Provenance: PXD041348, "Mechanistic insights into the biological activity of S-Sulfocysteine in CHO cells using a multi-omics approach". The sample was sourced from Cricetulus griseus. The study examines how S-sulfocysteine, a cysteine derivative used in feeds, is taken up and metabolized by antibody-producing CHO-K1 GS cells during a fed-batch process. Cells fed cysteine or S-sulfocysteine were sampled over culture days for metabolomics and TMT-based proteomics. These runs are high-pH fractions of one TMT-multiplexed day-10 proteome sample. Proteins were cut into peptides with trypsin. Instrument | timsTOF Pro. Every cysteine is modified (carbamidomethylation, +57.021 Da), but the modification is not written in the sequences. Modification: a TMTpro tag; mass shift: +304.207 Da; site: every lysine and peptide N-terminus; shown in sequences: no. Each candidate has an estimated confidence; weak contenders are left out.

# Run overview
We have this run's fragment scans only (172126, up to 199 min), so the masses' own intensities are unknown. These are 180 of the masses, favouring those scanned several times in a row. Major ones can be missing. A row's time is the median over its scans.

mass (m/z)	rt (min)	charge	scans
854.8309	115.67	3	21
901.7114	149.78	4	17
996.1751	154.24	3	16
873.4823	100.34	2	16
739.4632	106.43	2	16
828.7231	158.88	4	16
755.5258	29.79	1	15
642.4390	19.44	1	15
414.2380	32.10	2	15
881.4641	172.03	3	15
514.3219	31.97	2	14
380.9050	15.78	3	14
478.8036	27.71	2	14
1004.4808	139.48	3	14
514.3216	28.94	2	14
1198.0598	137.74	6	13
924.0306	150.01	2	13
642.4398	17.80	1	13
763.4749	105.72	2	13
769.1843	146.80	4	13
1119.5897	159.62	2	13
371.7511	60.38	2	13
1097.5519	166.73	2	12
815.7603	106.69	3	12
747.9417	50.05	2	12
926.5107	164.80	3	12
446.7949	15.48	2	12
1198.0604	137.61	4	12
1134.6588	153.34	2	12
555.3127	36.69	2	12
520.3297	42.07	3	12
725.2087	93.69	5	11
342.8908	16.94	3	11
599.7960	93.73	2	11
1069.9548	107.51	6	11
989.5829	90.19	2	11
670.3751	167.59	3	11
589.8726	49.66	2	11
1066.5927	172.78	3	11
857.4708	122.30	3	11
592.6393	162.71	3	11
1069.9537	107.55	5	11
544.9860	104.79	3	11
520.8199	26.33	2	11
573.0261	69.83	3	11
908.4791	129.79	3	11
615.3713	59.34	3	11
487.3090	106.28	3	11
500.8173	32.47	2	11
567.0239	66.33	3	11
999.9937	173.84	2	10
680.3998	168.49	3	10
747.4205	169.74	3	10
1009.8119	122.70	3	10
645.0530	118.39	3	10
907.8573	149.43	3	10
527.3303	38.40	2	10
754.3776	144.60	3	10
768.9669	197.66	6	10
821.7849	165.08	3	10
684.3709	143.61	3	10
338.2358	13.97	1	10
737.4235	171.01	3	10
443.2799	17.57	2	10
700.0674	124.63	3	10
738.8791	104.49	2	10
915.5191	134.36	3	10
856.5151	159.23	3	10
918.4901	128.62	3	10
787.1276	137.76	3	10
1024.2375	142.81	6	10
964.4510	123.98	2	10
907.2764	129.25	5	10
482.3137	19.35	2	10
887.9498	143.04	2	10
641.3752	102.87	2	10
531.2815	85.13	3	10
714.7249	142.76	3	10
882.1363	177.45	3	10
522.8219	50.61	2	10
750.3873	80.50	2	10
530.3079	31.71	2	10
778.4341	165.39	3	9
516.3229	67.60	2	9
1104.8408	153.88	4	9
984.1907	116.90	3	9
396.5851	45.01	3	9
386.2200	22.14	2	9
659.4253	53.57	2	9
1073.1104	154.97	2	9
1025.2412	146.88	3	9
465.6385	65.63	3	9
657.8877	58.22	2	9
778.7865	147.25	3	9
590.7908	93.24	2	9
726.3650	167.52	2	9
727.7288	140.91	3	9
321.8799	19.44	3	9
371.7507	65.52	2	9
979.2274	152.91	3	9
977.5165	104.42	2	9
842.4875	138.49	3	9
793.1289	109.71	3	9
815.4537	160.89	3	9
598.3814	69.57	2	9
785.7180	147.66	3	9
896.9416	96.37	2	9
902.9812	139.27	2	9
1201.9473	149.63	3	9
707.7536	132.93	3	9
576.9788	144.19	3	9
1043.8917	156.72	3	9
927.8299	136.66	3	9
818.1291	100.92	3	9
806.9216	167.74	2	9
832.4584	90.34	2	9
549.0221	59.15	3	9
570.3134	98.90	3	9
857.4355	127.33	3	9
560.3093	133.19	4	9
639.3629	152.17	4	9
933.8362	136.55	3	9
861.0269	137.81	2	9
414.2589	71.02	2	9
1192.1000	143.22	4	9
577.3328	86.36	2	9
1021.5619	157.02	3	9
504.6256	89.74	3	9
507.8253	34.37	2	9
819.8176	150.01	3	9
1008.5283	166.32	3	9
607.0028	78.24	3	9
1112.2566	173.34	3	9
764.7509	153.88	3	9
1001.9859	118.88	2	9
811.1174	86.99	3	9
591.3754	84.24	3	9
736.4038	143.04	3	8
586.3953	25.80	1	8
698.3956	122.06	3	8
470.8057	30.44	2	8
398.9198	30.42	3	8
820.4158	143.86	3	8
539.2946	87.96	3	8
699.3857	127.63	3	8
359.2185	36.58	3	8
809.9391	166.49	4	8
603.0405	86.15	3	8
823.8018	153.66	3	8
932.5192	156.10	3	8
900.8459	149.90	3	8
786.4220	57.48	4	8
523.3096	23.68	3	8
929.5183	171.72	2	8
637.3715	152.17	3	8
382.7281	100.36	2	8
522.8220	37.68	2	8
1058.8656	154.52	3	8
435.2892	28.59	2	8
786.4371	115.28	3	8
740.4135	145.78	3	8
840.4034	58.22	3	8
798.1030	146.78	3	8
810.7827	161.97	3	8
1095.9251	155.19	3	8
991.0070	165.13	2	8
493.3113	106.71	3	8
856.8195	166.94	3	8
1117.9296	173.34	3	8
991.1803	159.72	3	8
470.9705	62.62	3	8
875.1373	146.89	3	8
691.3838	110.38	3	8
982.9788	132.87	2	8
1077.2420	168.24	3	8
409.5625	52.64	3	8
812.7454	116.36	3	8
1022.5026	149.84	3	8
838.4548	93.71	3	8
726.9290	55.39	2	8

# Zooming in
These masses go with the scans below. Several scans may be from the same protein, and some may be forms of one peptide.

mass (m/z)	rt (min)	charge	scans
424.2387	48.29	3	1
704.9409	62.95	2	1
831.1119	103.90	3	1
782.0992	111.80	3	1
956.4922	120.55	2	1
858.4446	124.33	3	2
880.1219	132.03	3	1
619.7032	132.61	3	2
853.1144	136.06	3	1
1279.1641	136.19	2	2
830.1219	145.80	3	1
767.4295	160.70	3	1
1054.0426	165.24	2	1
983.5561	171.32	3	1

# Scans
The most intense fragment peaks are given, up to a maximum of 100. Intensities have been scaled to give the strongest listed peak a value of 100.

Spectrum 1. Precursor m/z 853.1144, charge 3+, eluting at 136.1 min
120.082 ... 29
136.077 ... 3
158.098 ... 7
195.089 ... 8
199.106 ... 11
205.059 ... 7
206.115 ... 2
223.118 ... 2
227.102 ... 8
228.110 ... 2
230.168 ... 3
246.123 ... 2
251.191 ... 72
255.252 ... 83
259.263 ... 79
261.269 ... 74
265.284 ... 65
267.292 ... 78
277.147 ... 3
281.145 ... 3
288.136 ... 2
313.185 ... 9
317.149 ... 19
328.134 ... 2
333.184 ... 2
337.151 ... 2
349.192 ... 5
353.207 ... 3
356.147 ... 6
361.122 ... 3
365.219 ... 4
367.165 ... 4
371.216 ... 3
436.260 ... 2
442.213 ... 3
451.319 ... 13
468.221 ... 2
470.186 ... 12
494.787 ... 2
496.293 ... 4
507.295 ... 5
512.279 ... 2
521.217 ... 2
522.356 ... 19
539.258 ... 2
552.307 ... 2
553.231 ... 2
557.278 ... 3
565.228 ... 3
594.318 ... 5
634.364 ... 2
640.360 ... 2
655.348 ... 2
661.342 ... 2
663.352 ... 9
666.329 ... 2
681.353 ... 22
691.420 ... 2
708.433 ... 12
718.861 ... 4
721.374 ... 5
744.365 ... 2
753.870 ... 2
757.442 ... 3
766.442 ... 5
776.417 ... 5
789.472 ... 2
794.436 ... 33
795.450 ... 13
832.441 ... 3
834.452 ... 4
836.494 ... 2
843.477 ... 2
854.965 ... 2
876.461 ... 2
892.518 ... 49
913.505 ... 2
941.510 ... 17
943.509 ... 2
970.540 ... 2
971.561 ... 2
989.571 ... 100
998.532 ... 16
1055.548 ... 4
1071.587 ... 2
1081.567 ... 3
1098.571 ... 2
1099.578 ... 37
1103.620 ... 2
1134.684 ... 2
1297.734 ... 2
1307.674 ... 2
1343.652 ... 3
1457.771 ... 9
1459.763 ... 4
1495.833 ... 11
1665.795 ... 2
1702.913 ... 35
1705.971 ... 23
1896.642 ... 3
Possible sequences:
1) MASSIFGTPEENPPSWAK (99%)
Peak annotations: 120.082 -> F immonium, 356.147 -> int(PEE), 436.260 -> b1, 451.319 -> y1, 468.221 -> int(PPSW), 470.186 -> int(PEEN), 507.295 -> b2, 522.356 -> y2, 539.258 -> int(PPSWA), 552.307 -> y7^2, 594.318 -> b3, 663.352 -> b4-H2O, 681.353 -> b4, 691.420 -> y3-NH3, 708.433 -> y3, 721.374 -> y10-NH3^2, 766.442 -> a5, 776.417 -> b5-H2O, 794.436 -> b5, 892.518 -> y5, 913.505 -> a6, 941.510 -> b6, 971.561 -> y6-H2O, 989.571 -> y6, 998.532 -> b7, 1071.587 -> a8, 1081.567 -> b8-H2O, 1099.578 -> b8, 1103.620 -> y7, 1307.674 -> b10-H2O, 1665.795 -> b13

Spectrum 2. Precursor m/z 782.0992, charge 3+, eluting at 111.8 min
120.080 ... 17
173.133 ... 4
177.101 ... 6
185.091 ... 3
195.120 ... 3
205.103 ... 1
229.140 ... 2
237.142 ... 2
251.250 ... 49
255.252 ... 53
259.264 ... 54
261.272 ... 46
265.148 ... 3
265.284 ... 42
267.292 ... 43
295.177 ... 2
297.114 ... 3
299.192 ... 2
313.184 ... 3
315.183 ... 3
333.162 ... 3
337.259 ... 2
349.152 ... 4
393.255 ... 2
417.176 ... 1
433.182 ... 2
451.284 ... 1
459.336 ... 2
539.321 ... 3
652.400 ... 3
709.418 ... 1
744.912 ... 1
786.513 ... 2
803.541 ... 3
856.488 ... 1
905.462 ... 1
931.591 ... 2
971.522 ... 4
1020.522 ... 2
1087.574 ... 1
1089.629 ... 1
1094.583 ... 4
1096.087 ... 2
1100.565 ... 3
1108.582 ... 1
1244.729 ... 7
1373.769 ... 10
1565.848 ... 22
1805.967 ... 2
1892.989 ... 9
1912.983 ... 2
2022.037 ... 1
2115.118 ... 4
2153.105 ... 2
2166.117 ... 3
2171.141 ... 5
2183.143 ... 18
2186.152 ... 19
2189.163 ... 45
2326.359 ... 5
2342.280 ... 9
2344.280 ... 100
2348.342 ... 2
Possible sequences:
1) FSLGFDEPSEQPVRK (90%)
Peak annotations: 120.080 -> F immonium, 539.321 -> b2, 652.400 -> b3, 709.418 -> b4, 744.912 -> y10^2, 786.513 -> y4-NH3, 803.541 -> y4, 856.488 -> b5, 931.591 -> y5, 971.522 -> b6, 1100.565 -> b7, 1244.729 -> y8, 1373.769 -> y9, 1805.967 -> y13, 1892.989 -> y14, 2344.280 -> prec

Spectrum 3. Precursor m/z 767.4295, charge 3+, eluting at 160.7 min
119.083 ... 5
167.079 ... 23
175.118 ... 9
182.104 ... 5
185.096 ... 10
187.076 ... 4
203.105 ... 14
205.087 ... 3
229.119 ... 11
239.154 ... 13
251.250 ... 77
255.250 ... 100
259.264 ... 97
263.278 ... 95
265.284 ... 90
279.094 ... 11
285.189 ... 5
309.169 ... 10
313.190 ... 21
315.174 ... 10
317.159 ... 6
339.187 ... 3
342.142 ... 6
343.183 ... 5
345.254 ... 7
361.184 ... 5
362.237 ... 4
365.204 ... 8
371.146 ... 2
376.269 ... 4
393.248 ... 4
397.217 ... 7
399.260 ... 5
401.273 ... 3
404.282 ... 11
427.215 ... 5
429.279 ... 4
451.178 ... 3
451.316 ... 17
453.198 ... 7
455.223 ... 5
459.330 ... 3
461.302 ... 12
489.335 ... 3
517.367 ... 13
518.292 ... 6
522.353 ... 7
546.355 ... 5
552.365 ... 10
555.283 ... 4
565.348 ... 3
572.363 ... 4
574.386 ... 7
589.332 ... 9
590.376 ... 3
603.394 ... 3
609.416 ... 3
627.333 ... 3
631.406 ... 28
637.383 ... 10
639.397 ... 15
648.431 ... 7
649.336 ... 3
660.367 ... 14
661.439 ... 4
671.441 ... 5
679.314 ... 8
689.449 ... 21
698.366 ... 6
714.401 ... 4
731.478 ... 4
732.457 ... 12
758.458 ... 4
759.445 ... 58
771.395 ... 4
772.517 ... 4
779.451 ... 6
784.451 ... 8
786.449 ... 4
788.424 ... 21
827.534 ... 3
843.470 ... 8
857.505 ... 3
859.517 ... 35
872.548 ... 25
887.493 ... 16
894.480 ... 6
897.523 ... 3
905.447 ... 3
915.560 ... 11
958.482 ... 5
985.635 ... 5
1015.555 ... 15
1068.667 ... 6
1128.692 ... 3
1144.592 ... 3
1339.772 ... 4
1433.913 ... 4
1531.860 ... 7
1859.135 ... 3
Possible sequences:
1) GVIGEVPSLEQVQAALTER (99%)
Peak annotations: 175.118 -> y1, 203.105 -> y3^2, 362.237 -> b1, 461.302 -> b2, 518.292 -> y4, 574.386 -> b3, 589.332 -> y5, 631.406 -> b4, 660.367 -> y6, 771.395 -> y7-NH3, 788.424 -> y7, 859.517 -> b6, 887.493 -> y8, 1015.555 -> y9, 1144.592 -> y10

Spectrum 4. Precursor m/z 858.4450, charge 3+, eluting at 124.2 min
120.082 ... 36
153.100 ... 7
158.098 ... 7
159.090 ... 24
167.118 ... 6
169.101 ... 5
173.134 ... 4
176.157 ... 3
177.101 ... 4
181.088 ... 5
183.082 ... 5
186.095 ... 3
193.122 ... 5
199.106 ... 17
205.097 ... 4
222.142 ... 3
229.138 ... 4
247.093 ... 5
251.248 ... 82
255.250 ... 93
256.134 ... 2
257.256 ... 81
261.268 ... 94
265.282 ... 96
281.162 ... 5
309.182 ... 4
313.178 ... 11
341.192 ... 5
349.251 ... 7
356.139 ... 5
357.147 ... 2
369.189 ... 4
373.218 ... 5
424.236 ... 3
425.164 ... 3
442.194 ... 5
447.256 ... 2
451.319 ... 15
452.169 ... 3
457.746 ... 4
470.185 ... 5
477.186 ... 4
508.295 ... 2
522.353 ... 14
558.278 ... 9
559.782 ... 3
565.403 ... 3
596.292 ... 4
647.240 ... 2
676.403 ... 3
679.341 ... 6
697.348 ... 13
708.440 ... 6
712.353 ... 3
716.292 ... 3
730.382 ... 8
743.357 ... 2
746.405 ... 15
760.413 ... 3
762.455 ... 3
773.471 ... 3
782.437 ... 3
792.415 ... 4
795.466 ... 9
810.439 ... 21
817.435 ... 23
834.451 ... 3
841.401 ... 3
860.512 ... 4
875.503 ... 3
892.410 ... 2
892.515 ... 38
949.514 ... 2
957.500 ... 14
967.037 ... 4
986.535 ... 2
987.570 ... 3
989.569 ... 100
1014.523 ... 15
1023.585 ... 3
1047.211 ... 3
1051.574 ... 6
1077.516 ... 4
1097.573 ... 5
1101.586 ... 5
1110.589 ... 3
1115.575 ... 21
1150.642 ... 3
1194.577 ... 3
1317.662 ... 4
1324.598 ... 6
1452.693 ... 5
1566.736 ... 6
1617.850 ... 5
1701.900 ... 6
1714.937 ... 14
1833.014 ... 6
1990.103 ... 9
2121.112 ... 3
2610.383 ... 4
Relative to scan 1, the neutral mass is about 15.99 Da heavier. The peaks in common include that scan's y1, y2, y3, y5 and y6. Moved by the same mass: scan 1's b4 to 697.348, b5 to 810.439, b6 to 957.500, b7 to 1014.523, b8 to 1115.575.
Possible sequences:
1) M[Oxidation]ASSIFGTPEENPPSWAK (99%)
Peak annotations: 120.082 -> F immonium, 159.090 -> W immonium, 451.319 -> y1, 470.185 -> int(PEEN), 522.353 -> y2, 679.341 -> b4-H2O, 697.348 -> b4, 708.440 -> y3, 782.437 -> a5, 792.415 -> b5-H2O, 795.466 -> y4, 810.439 -> b5, 875.503 -> y5-NH3, 892.515 -> y5, 957.500 -> b6, 989.569 -> y6, 1014.523 -> b7, 1051.574 -> b8-CH4SO, 1097.573 -> b8-H2O, 1115.575 -> b8, 1452.693 -> b11-H2O, 1566.736 -> b12-H2O

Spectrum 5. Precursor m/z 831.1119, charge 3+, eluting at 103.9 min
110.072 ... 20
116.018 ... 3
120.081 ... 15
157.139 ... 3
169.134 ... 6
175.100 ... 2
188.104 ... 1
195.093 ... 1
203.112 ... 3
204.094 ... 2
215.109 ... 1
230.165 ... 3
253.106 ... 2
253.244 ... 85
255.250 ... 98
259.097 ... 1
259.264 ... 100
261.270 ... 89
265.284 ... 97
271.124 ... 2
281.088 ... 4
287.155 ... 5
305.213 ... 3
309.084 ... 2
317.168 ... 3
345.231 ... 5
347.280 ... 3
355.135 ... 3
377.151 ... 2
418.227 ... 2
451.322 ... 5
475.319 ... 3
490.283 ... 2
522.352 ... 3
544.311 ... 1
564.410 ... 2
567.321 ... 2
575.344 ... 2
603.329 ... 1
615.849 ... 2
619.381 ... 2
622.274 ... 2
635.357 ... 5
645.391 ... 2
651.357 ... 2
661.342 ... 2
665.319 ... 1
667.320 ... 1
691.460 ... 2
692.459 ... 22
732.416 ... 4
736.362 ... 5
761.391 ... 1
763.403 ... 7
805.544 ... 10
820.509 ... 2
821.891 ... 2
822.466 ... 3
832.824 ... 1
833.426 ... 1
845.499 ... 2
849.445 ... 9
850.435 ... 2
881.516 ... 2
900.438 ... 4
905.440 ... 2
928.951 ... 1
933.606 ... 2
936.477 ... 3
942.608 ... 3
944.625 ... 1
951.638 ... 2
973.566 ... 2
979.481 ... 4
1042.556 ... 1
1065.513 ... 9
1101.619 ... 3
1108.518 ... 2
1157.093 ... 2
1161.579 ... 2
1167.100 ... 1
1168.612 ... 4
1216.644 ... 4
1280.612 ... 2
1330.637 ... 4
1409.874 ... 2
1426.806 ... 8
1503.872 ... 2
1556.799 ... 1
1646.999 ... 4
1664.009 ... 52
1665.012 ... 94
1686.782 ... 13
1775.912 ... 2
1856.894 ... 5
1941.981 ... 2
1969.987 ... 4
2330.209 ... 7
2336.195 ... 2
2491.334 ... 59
Possible sequences:
1) EACAISEPVCQHLGLAK (90%)
Peak annotations: 110.072 -> H immonium, 305.213 -> cleaved tag, 451.322 -> y1, 522.352 -> y2, 615.849 -> y8^2, 665.319 -> b3, 692.459 -> y4, 736.362 -> b4, 805.544 -> y5, 849.445 -> b5, 900.438 -> b13^2, 928.951 -> b14^2, 936.477 -> b6, 942.608 -> y6, 1065.513 -> b7, 1426.806 -> y10, 1686.782 -> b12, 1856.894 -> b14, 1941.981 -> a15, 1969.987 -> b15, 2491.334 -> prec

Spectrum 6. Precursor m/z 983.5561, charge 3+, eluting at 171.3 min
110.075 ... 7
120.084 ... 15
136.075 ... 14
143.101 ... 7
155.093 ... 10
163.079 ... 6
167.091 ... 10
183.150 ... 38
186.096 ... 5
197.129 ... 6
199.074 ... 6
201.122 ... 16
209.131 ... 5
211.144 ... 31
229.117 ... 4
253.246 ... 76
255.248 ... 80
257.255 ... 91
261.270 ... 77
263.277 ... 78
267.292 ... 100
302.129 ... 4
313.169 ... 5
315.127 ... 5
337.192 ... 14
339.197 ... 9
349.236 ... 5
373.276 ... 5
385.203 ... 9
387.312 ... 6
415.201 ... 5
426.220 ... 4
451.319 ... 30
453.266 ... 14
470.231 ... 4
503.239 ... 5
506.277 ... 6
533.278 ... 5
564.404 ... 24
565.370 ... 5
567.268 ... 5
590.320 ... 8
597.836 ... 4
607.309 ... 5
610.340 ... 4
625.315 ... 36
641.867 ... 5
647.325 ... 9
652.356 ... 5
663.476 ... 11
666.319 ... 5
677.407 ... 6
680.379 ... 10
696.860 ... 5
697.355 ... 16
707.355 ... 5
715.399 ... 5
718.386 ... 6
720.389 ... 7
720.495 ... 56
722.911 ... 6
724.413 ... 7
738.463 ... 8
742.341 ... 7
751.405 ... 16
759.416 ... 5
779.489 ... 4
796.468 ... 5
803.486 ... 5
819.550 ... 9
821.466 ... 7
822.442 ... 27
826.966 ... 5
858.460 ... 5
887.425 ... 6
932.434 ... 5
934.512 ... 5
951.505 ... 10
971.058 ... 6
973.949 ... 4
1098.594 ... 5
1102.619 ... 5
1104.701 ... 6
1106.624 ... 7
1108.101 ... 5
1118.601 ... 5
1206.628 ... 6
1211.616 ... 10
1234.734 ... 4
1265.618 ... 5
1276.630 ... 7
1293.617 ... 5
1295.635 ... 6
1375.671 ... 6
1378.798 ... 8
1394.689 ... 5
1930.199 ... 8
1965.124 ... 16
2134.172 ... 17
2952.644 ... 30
Possible sequences:
1) NFNAAQDLDVPLLEGDLVGVIK (90%)
Peak annotations: 451.319 -> y1, 564.404 -> y2, 663.476 -> y3, 680.379 -> b3, 720.495 -> y4, 751.405 -> b4, 819.550 -> y5, 822.442 -> b5, 1104.701 -> y8, 1276.630 -> b9-NH3, 1293.617 -> b9, 1375.671 -> b10-NH3

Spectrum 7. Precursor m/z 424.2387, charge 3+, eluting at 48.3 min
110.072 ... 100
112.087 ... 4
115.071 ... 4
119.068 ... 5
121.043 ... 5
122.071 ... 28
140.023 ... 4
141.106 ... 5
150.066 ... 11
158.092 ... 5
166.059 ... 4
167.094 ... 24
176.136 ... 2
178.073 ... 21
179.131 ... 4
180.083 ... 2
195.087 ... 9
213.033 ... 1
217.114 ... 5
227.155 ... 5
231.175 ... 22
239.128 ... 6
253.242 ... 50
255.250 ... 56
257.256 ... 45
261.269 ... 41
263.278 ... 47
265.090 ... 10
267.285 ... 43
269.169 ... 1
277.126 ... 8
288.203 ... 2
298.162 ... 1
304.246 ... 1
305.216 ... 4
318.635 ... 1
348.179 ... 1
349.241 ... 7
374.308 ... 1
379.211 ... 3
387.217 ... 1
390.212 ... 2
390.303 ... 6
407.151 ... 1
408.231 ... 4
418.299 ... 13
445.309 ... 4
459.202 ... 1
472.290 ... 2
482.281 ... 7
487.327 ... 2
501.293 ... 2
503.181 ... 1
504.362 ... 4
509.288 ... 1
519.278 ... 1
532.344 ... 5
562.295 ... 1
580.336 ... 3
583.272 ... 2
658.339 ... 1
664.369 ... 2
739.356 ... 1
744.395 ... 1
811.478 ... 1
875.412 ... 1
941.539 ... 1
Possible sequences:
1) LNCPGHLR (90%)
Peak annotations: 110.072 -> H immonium, 112.087 -> R-NH3 immonium, 158.092 -> y1-NH3, 288.203 -> y2, 305.216 -> cleaved tag, 390.303 -> a1, 408.231 -> y3-NH3, 418.299 -> b1, 482.281 -> y4, 532.344 -> b2, 664.369 -> a3, 739.356 -> y6

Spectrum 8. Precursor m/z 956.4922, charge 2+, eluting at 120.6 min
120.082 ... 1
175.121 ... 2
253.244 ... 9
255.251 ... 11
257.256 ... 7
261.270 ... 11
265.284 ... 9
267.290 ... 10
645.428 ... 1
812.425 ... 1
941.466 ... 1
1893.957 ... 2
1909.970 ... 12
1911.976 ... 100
Possible sequences:
1) FSLGFDEPSEQPVR (60%)
Peak annotations: 120.082 -> F immonium, 175.121 -> y1, 812.425 -> y7, 941.466 -> y8, 1911.976 -> prec

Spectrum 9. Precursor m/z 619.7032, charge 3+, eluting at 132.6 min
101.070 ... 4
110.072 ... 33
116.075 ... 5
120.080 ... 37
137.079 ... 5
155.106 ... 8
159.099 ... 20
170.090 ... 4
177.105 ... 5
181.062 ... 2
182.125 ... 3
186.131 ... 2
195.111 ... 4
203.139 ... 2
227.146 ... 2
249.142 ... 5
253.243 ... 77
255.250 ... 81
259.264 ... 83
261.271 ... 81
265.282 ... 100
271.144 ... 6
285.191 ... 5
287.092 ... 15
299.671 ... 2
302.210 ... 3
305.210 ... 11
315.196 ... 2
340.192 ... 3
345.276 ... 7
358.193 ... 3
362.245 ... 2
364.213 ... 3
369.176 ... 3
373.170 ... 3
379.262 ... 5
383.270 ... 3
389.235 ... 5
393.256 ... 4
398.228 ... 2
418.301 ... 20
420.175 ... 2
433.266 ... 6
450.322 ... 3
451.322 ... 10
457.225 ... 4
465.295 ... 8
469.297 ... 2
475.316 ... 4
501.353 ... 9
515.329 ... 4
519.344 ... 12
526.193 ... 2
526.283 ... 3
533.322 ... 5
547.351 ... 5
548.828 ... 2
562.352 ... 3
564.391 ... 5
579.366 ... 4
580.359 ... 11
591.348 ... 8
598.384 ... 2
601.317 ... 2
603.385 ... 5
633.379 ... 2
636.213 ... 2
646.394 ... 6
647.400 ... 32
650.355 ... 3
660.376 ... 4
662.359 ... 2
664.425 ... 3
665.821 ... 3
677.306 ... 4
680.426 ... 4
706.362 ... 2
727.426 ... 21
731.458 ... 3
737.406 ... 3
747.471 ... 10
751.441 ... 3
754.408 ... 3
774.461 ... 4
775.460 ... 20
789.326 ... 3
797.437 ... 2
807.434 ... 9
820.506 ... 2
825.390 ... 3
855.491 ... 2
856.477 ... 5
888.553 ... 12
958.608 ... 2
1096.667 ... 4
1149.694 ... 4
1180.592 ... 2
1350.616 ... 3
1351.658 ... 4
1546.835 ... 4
Possible sequences:
1) LTQQLIEFEK (99%)
Peak annotations: 101.070 -> Q immonium, 120.080 -> F immonium, 364.213 -> y3^2, 418.301 -> b1, 451.322 -> y1, 519.344 -> b2, 562.352 -> y2-H2O, 580.359 -> y2, 647.400 -> b3, 727.426 -> y3, 775.460 -> b4, 856.477 -> y4, 888.553 -> b5

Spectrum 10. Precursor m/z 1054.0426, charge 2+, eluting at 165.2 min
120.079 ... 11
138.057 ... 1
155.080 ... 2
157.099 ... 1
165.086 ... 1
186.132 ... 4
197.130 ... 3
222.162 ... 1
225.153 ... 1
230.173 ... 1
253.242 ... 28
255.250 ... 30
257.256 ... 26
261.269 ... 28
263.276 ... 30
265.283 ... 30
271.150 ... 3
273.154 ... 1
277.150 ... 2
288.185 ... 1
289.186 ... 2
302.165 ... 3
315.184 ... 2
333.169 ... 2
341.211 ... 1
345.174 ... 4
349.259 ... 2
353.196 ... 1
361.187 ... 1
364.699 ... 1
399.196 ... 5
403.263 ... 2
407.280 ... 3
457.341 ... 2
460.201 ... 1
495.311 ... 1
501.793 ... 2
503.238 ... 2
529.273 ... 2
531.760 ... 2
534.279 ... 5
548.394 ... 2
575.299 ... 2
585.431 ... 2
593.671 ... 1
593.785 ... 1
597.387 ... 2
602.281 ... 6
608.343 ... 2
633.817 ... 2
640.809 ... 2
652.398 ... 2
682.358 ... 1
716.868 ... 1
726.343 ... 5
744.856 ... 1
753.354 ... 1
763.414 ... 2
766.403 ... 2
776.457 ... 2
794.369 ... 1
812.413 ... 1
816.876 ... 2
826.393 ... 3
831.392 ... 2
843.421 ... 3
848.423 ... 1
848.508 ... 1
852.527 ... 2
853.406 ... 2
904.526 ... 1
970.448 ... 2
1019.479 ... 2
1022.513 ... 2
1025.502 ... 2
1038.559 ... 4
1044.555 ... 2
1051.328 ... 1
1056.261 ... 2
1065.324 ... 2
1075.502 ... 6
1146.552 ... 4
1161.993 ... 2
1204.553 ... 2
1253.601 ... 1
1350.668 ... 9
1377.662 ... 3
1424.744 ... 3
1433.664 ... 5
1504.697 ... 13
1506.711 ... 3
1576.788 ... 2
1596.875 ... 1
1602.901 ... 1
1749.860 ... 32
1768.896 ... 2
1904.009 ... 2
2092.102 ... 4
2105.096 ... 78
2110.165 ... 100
Possible sequences: unidentified

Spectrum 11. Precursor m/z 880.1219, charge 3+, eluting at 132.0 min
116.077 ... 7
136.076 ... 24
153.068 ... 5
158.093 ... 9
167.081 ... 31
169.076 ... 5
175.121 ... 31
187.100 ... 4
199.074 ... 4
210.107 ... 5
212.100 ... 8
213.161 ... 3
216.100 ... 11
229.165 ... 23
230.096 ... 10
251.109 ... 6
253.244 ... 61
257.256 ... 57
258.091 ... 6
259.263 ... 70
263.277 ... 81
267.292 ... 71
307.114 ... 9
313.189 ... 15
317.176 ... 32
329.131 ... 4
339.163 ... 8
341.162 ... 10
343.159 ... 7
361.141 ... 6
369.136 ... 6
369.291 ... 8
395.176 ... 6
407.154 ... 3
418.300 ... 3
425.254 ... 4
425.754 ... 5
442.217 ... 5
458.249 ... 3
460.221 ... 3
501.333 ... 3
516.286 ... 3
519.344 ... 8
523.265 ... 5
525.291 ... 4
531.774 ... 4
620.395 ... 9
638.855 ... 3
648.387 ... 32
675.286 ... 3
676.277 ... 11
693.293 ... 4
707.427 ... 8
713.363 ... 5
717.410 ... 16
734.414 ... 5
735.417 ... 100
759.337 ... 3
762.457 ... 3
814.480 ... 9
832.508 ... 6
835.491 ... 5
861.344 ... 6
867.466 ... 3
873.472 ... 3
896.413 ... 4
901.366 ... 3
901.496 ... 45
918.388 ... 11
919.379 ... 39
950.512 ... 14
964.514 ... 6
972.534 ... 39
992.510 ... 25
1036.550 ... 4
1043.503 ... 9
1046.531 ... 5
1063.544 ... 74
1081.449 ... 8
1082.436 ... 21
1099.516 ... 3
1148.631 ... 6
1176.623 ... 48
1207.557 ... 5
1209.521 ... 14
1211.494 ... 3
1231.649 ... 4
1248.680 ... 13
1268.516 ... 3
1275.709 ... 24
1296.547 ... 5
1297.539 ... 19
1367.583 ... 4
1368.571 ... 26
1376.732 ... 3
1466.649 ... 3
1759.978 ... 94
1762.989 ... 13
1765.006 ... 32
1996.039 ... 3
Possible sequences:
1) TLTSQDVQALAYGLCPSQPER (60%)
Peak annotations: 136.076 -> Y immonium, 158.093 -> y1-NH3, 175.121 -> y1, 501.333 -> b2-H2O, 519.344 -> b2, 620.395 -> b3, 707.427 -> b4, 713.363 -> y6, 835.491 -> b5, 950.512 -> b6, 1043.503 -> y9, 1231.649 -> b9-NH3, 1248.680 -> b9

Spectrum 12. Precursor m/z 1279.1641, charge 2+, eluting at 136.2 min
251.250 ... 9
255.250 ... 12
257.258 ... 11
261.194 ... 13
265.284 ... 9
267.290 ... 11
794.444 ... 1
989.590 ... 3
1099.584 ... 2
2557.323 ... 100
Same neutral mass as scan 1, in a different charge state and at about the same time. Recurring here: scan 1's b5, b8 and y6.
Possible sequences:
1) MASSIFGTPEENPPSWAK (60%)
Peak annotations: 794.444 -> b5, 989.590 -> y6, 1099.584 -> b8, 2557.323 -> prec

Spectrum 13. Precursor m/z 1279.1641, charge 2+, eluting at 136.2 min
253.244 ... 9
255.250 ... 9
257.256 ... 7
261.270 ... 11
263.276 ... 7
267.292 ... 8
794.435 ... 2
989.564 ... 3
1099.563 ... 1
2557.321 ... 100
The same neutral mass as scan 1, at another charge and at about the same time. Shared peaks include that scan's b5, b8 and y6.
Possible sequences:
1) MASSIFGTPEENPPSWAK (60%)
Peak annotations: 794.435 -> b5, 989.564 -> y6, 1099.563 -> b8, 2557.321 -> prec

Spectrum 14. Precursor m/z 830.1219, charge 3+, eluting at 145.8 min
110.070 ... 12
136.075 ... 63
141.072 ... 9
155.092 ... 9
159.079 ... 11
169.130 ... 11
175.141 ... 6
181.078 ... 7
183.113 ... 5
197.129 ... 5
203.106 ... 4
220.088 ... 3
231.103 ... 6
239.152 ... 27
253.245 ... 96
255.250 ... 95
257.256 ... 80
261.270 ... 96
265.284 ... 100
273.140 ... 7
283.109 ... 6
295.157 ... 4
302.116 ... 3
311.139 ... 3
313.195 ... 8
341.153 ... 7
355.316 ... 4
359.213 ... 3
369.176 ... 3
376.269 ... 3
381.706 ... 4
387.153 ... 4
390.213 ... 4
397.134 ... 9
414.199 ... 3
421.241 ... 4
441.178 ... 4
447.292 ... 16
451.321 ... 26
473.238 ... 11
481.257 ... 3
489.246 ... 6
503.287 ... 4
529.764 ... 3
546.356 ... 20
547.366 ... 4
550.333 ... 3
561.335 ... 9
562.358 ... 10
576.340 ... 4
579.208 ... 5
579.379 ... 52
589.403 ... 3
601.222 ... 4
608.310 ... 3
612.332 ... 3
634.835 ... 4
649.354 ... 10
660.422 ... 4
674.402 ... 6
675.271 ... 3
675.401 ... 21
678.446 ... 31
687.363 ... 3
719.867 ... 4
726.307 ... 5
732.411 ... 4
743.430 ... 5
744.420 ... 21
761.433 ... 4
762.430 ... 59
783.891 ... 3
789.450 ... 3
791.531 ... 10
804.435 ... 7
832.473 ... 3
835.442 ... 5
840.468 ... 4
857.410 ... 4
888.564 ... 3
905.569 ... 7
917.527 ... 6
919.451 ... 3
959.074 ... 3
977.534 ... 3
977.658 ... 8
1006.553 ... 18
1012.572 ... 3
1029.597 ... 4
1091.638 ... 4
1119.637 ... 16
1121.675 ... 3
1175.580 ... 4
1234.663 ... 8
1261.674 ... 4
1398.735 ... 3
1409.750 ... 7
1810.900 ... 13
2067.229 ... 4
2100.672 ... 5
Possible sequences:
1) AAVESPFLDYGENLVQK (99%)
Peak annotations: 136.075 -> Y immonium, 414.199 -> int(GENL), 447.292 -> b2, 451.321 -> y1, 473.238 -> int(PFLD), 546.356 -> b3, 562.358 -> y2-NH3, 579.379 -> y2, 675.401 -> b4, 678.446 -> y3, 744.420 -> b5-H2O, 762.430 -> b5, 791.531 -> y4, 905.569 -> y5, 1006.553 -> b7, 1091.638 -> y7, 1119.637 -> b8, 1234.663 -> b9, 1810.900 -> b14

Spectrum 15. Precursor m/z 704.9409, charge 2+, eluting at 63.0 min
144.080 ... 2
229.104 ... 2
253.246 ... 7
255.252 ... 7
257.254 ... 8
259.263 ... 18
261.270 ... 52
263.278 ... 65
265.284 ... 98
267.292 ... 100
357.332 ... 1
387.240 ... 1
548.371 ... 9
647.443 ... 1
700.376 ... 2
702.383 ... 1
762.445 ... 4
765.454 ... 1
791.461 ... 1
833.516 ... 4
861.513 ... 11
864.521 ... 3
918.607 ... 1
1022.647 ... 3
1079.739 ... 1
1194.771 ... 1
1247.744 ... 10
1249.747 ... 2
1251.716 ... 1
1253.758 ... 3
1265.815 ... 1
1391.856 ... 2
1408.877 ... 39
Possible sequences: not identified

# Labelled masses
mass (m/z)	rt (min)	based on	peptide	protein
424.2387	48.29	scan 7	LNCPGHLR	Espl1
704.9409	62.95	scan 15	unlabelled	-
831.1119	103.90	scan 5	EACAISEPVCQHLGLAK	Espl1
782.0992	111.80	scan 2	FSLGFDEPSEQPVRK	5'(3')-deoxyribonucleotidase, cytosolic type (G3GTF3)
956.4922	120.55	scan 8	FSLGFDEPSEQPVR (uncertain)	5'(3')-deoxyribonucleotidase, cytosolic type (G3GTF3), if the peptide is right
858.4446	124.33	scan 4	M[Oxidation]ASSIFGTPEENPPSWAK	5'(3')-deoxyribonucleotidase, cytosolic type (G3GTF3)
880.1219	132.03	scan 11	TLTSQDVQALAYGLCPSQPER (uncertain)	Espl1, if the peptide is right
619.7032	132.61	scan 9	LTQQLIEFEK	Dynamin-binding protein (A0A8C2QCR3)
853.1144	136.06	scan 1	MASSIFGTPEENPPSWAK	5'(3')-deoxyribonucleotidase, cytosolic type (G3GTF3)
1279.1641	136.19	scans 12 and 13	MASSIFGTPEENPPSWAK (uncertain)	5'(3')-deoxyribonucleotidase, cytosolic type (G3GTF3), if the peptide is right
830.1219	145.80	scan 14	AAVESPFLDYGENLVQK	Espl1
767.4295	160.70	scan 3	GVIGEVPSLEQVQAALTER	Espl1
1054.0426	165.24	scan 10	unlabelled	-
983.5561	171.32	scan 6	NFNAAQDLDVPLLEGDLVGVIK	Dynamin-binding protein (A0A8C2QCR3)

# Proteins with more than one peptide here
- Scans 1, 2 and 4: 2 peptides of 5'(3')-deoxyribonucleotidase, cytosolic type (I79_000934, G3GTF3). These scans cover residues 13-27 and 30-47 of its 236 residues. Scans 8, 12 and 13 may belong here too.
- Scans 3, 5, 7 and 14: 4 peptides of separase (Espl1, A0A9J7F916). These scans cover residues 65-72, 470-486, 959-975 and 1983-2001 of its 2128 residues. Scan 11 may belong here too.
- Scans 6 and 9: 2 peptides of Dynamin-binding protein (LOC100752556, A0A8C2QCR3). These scans cover residues 546-555 and 1294-1315 of its 1576 residues.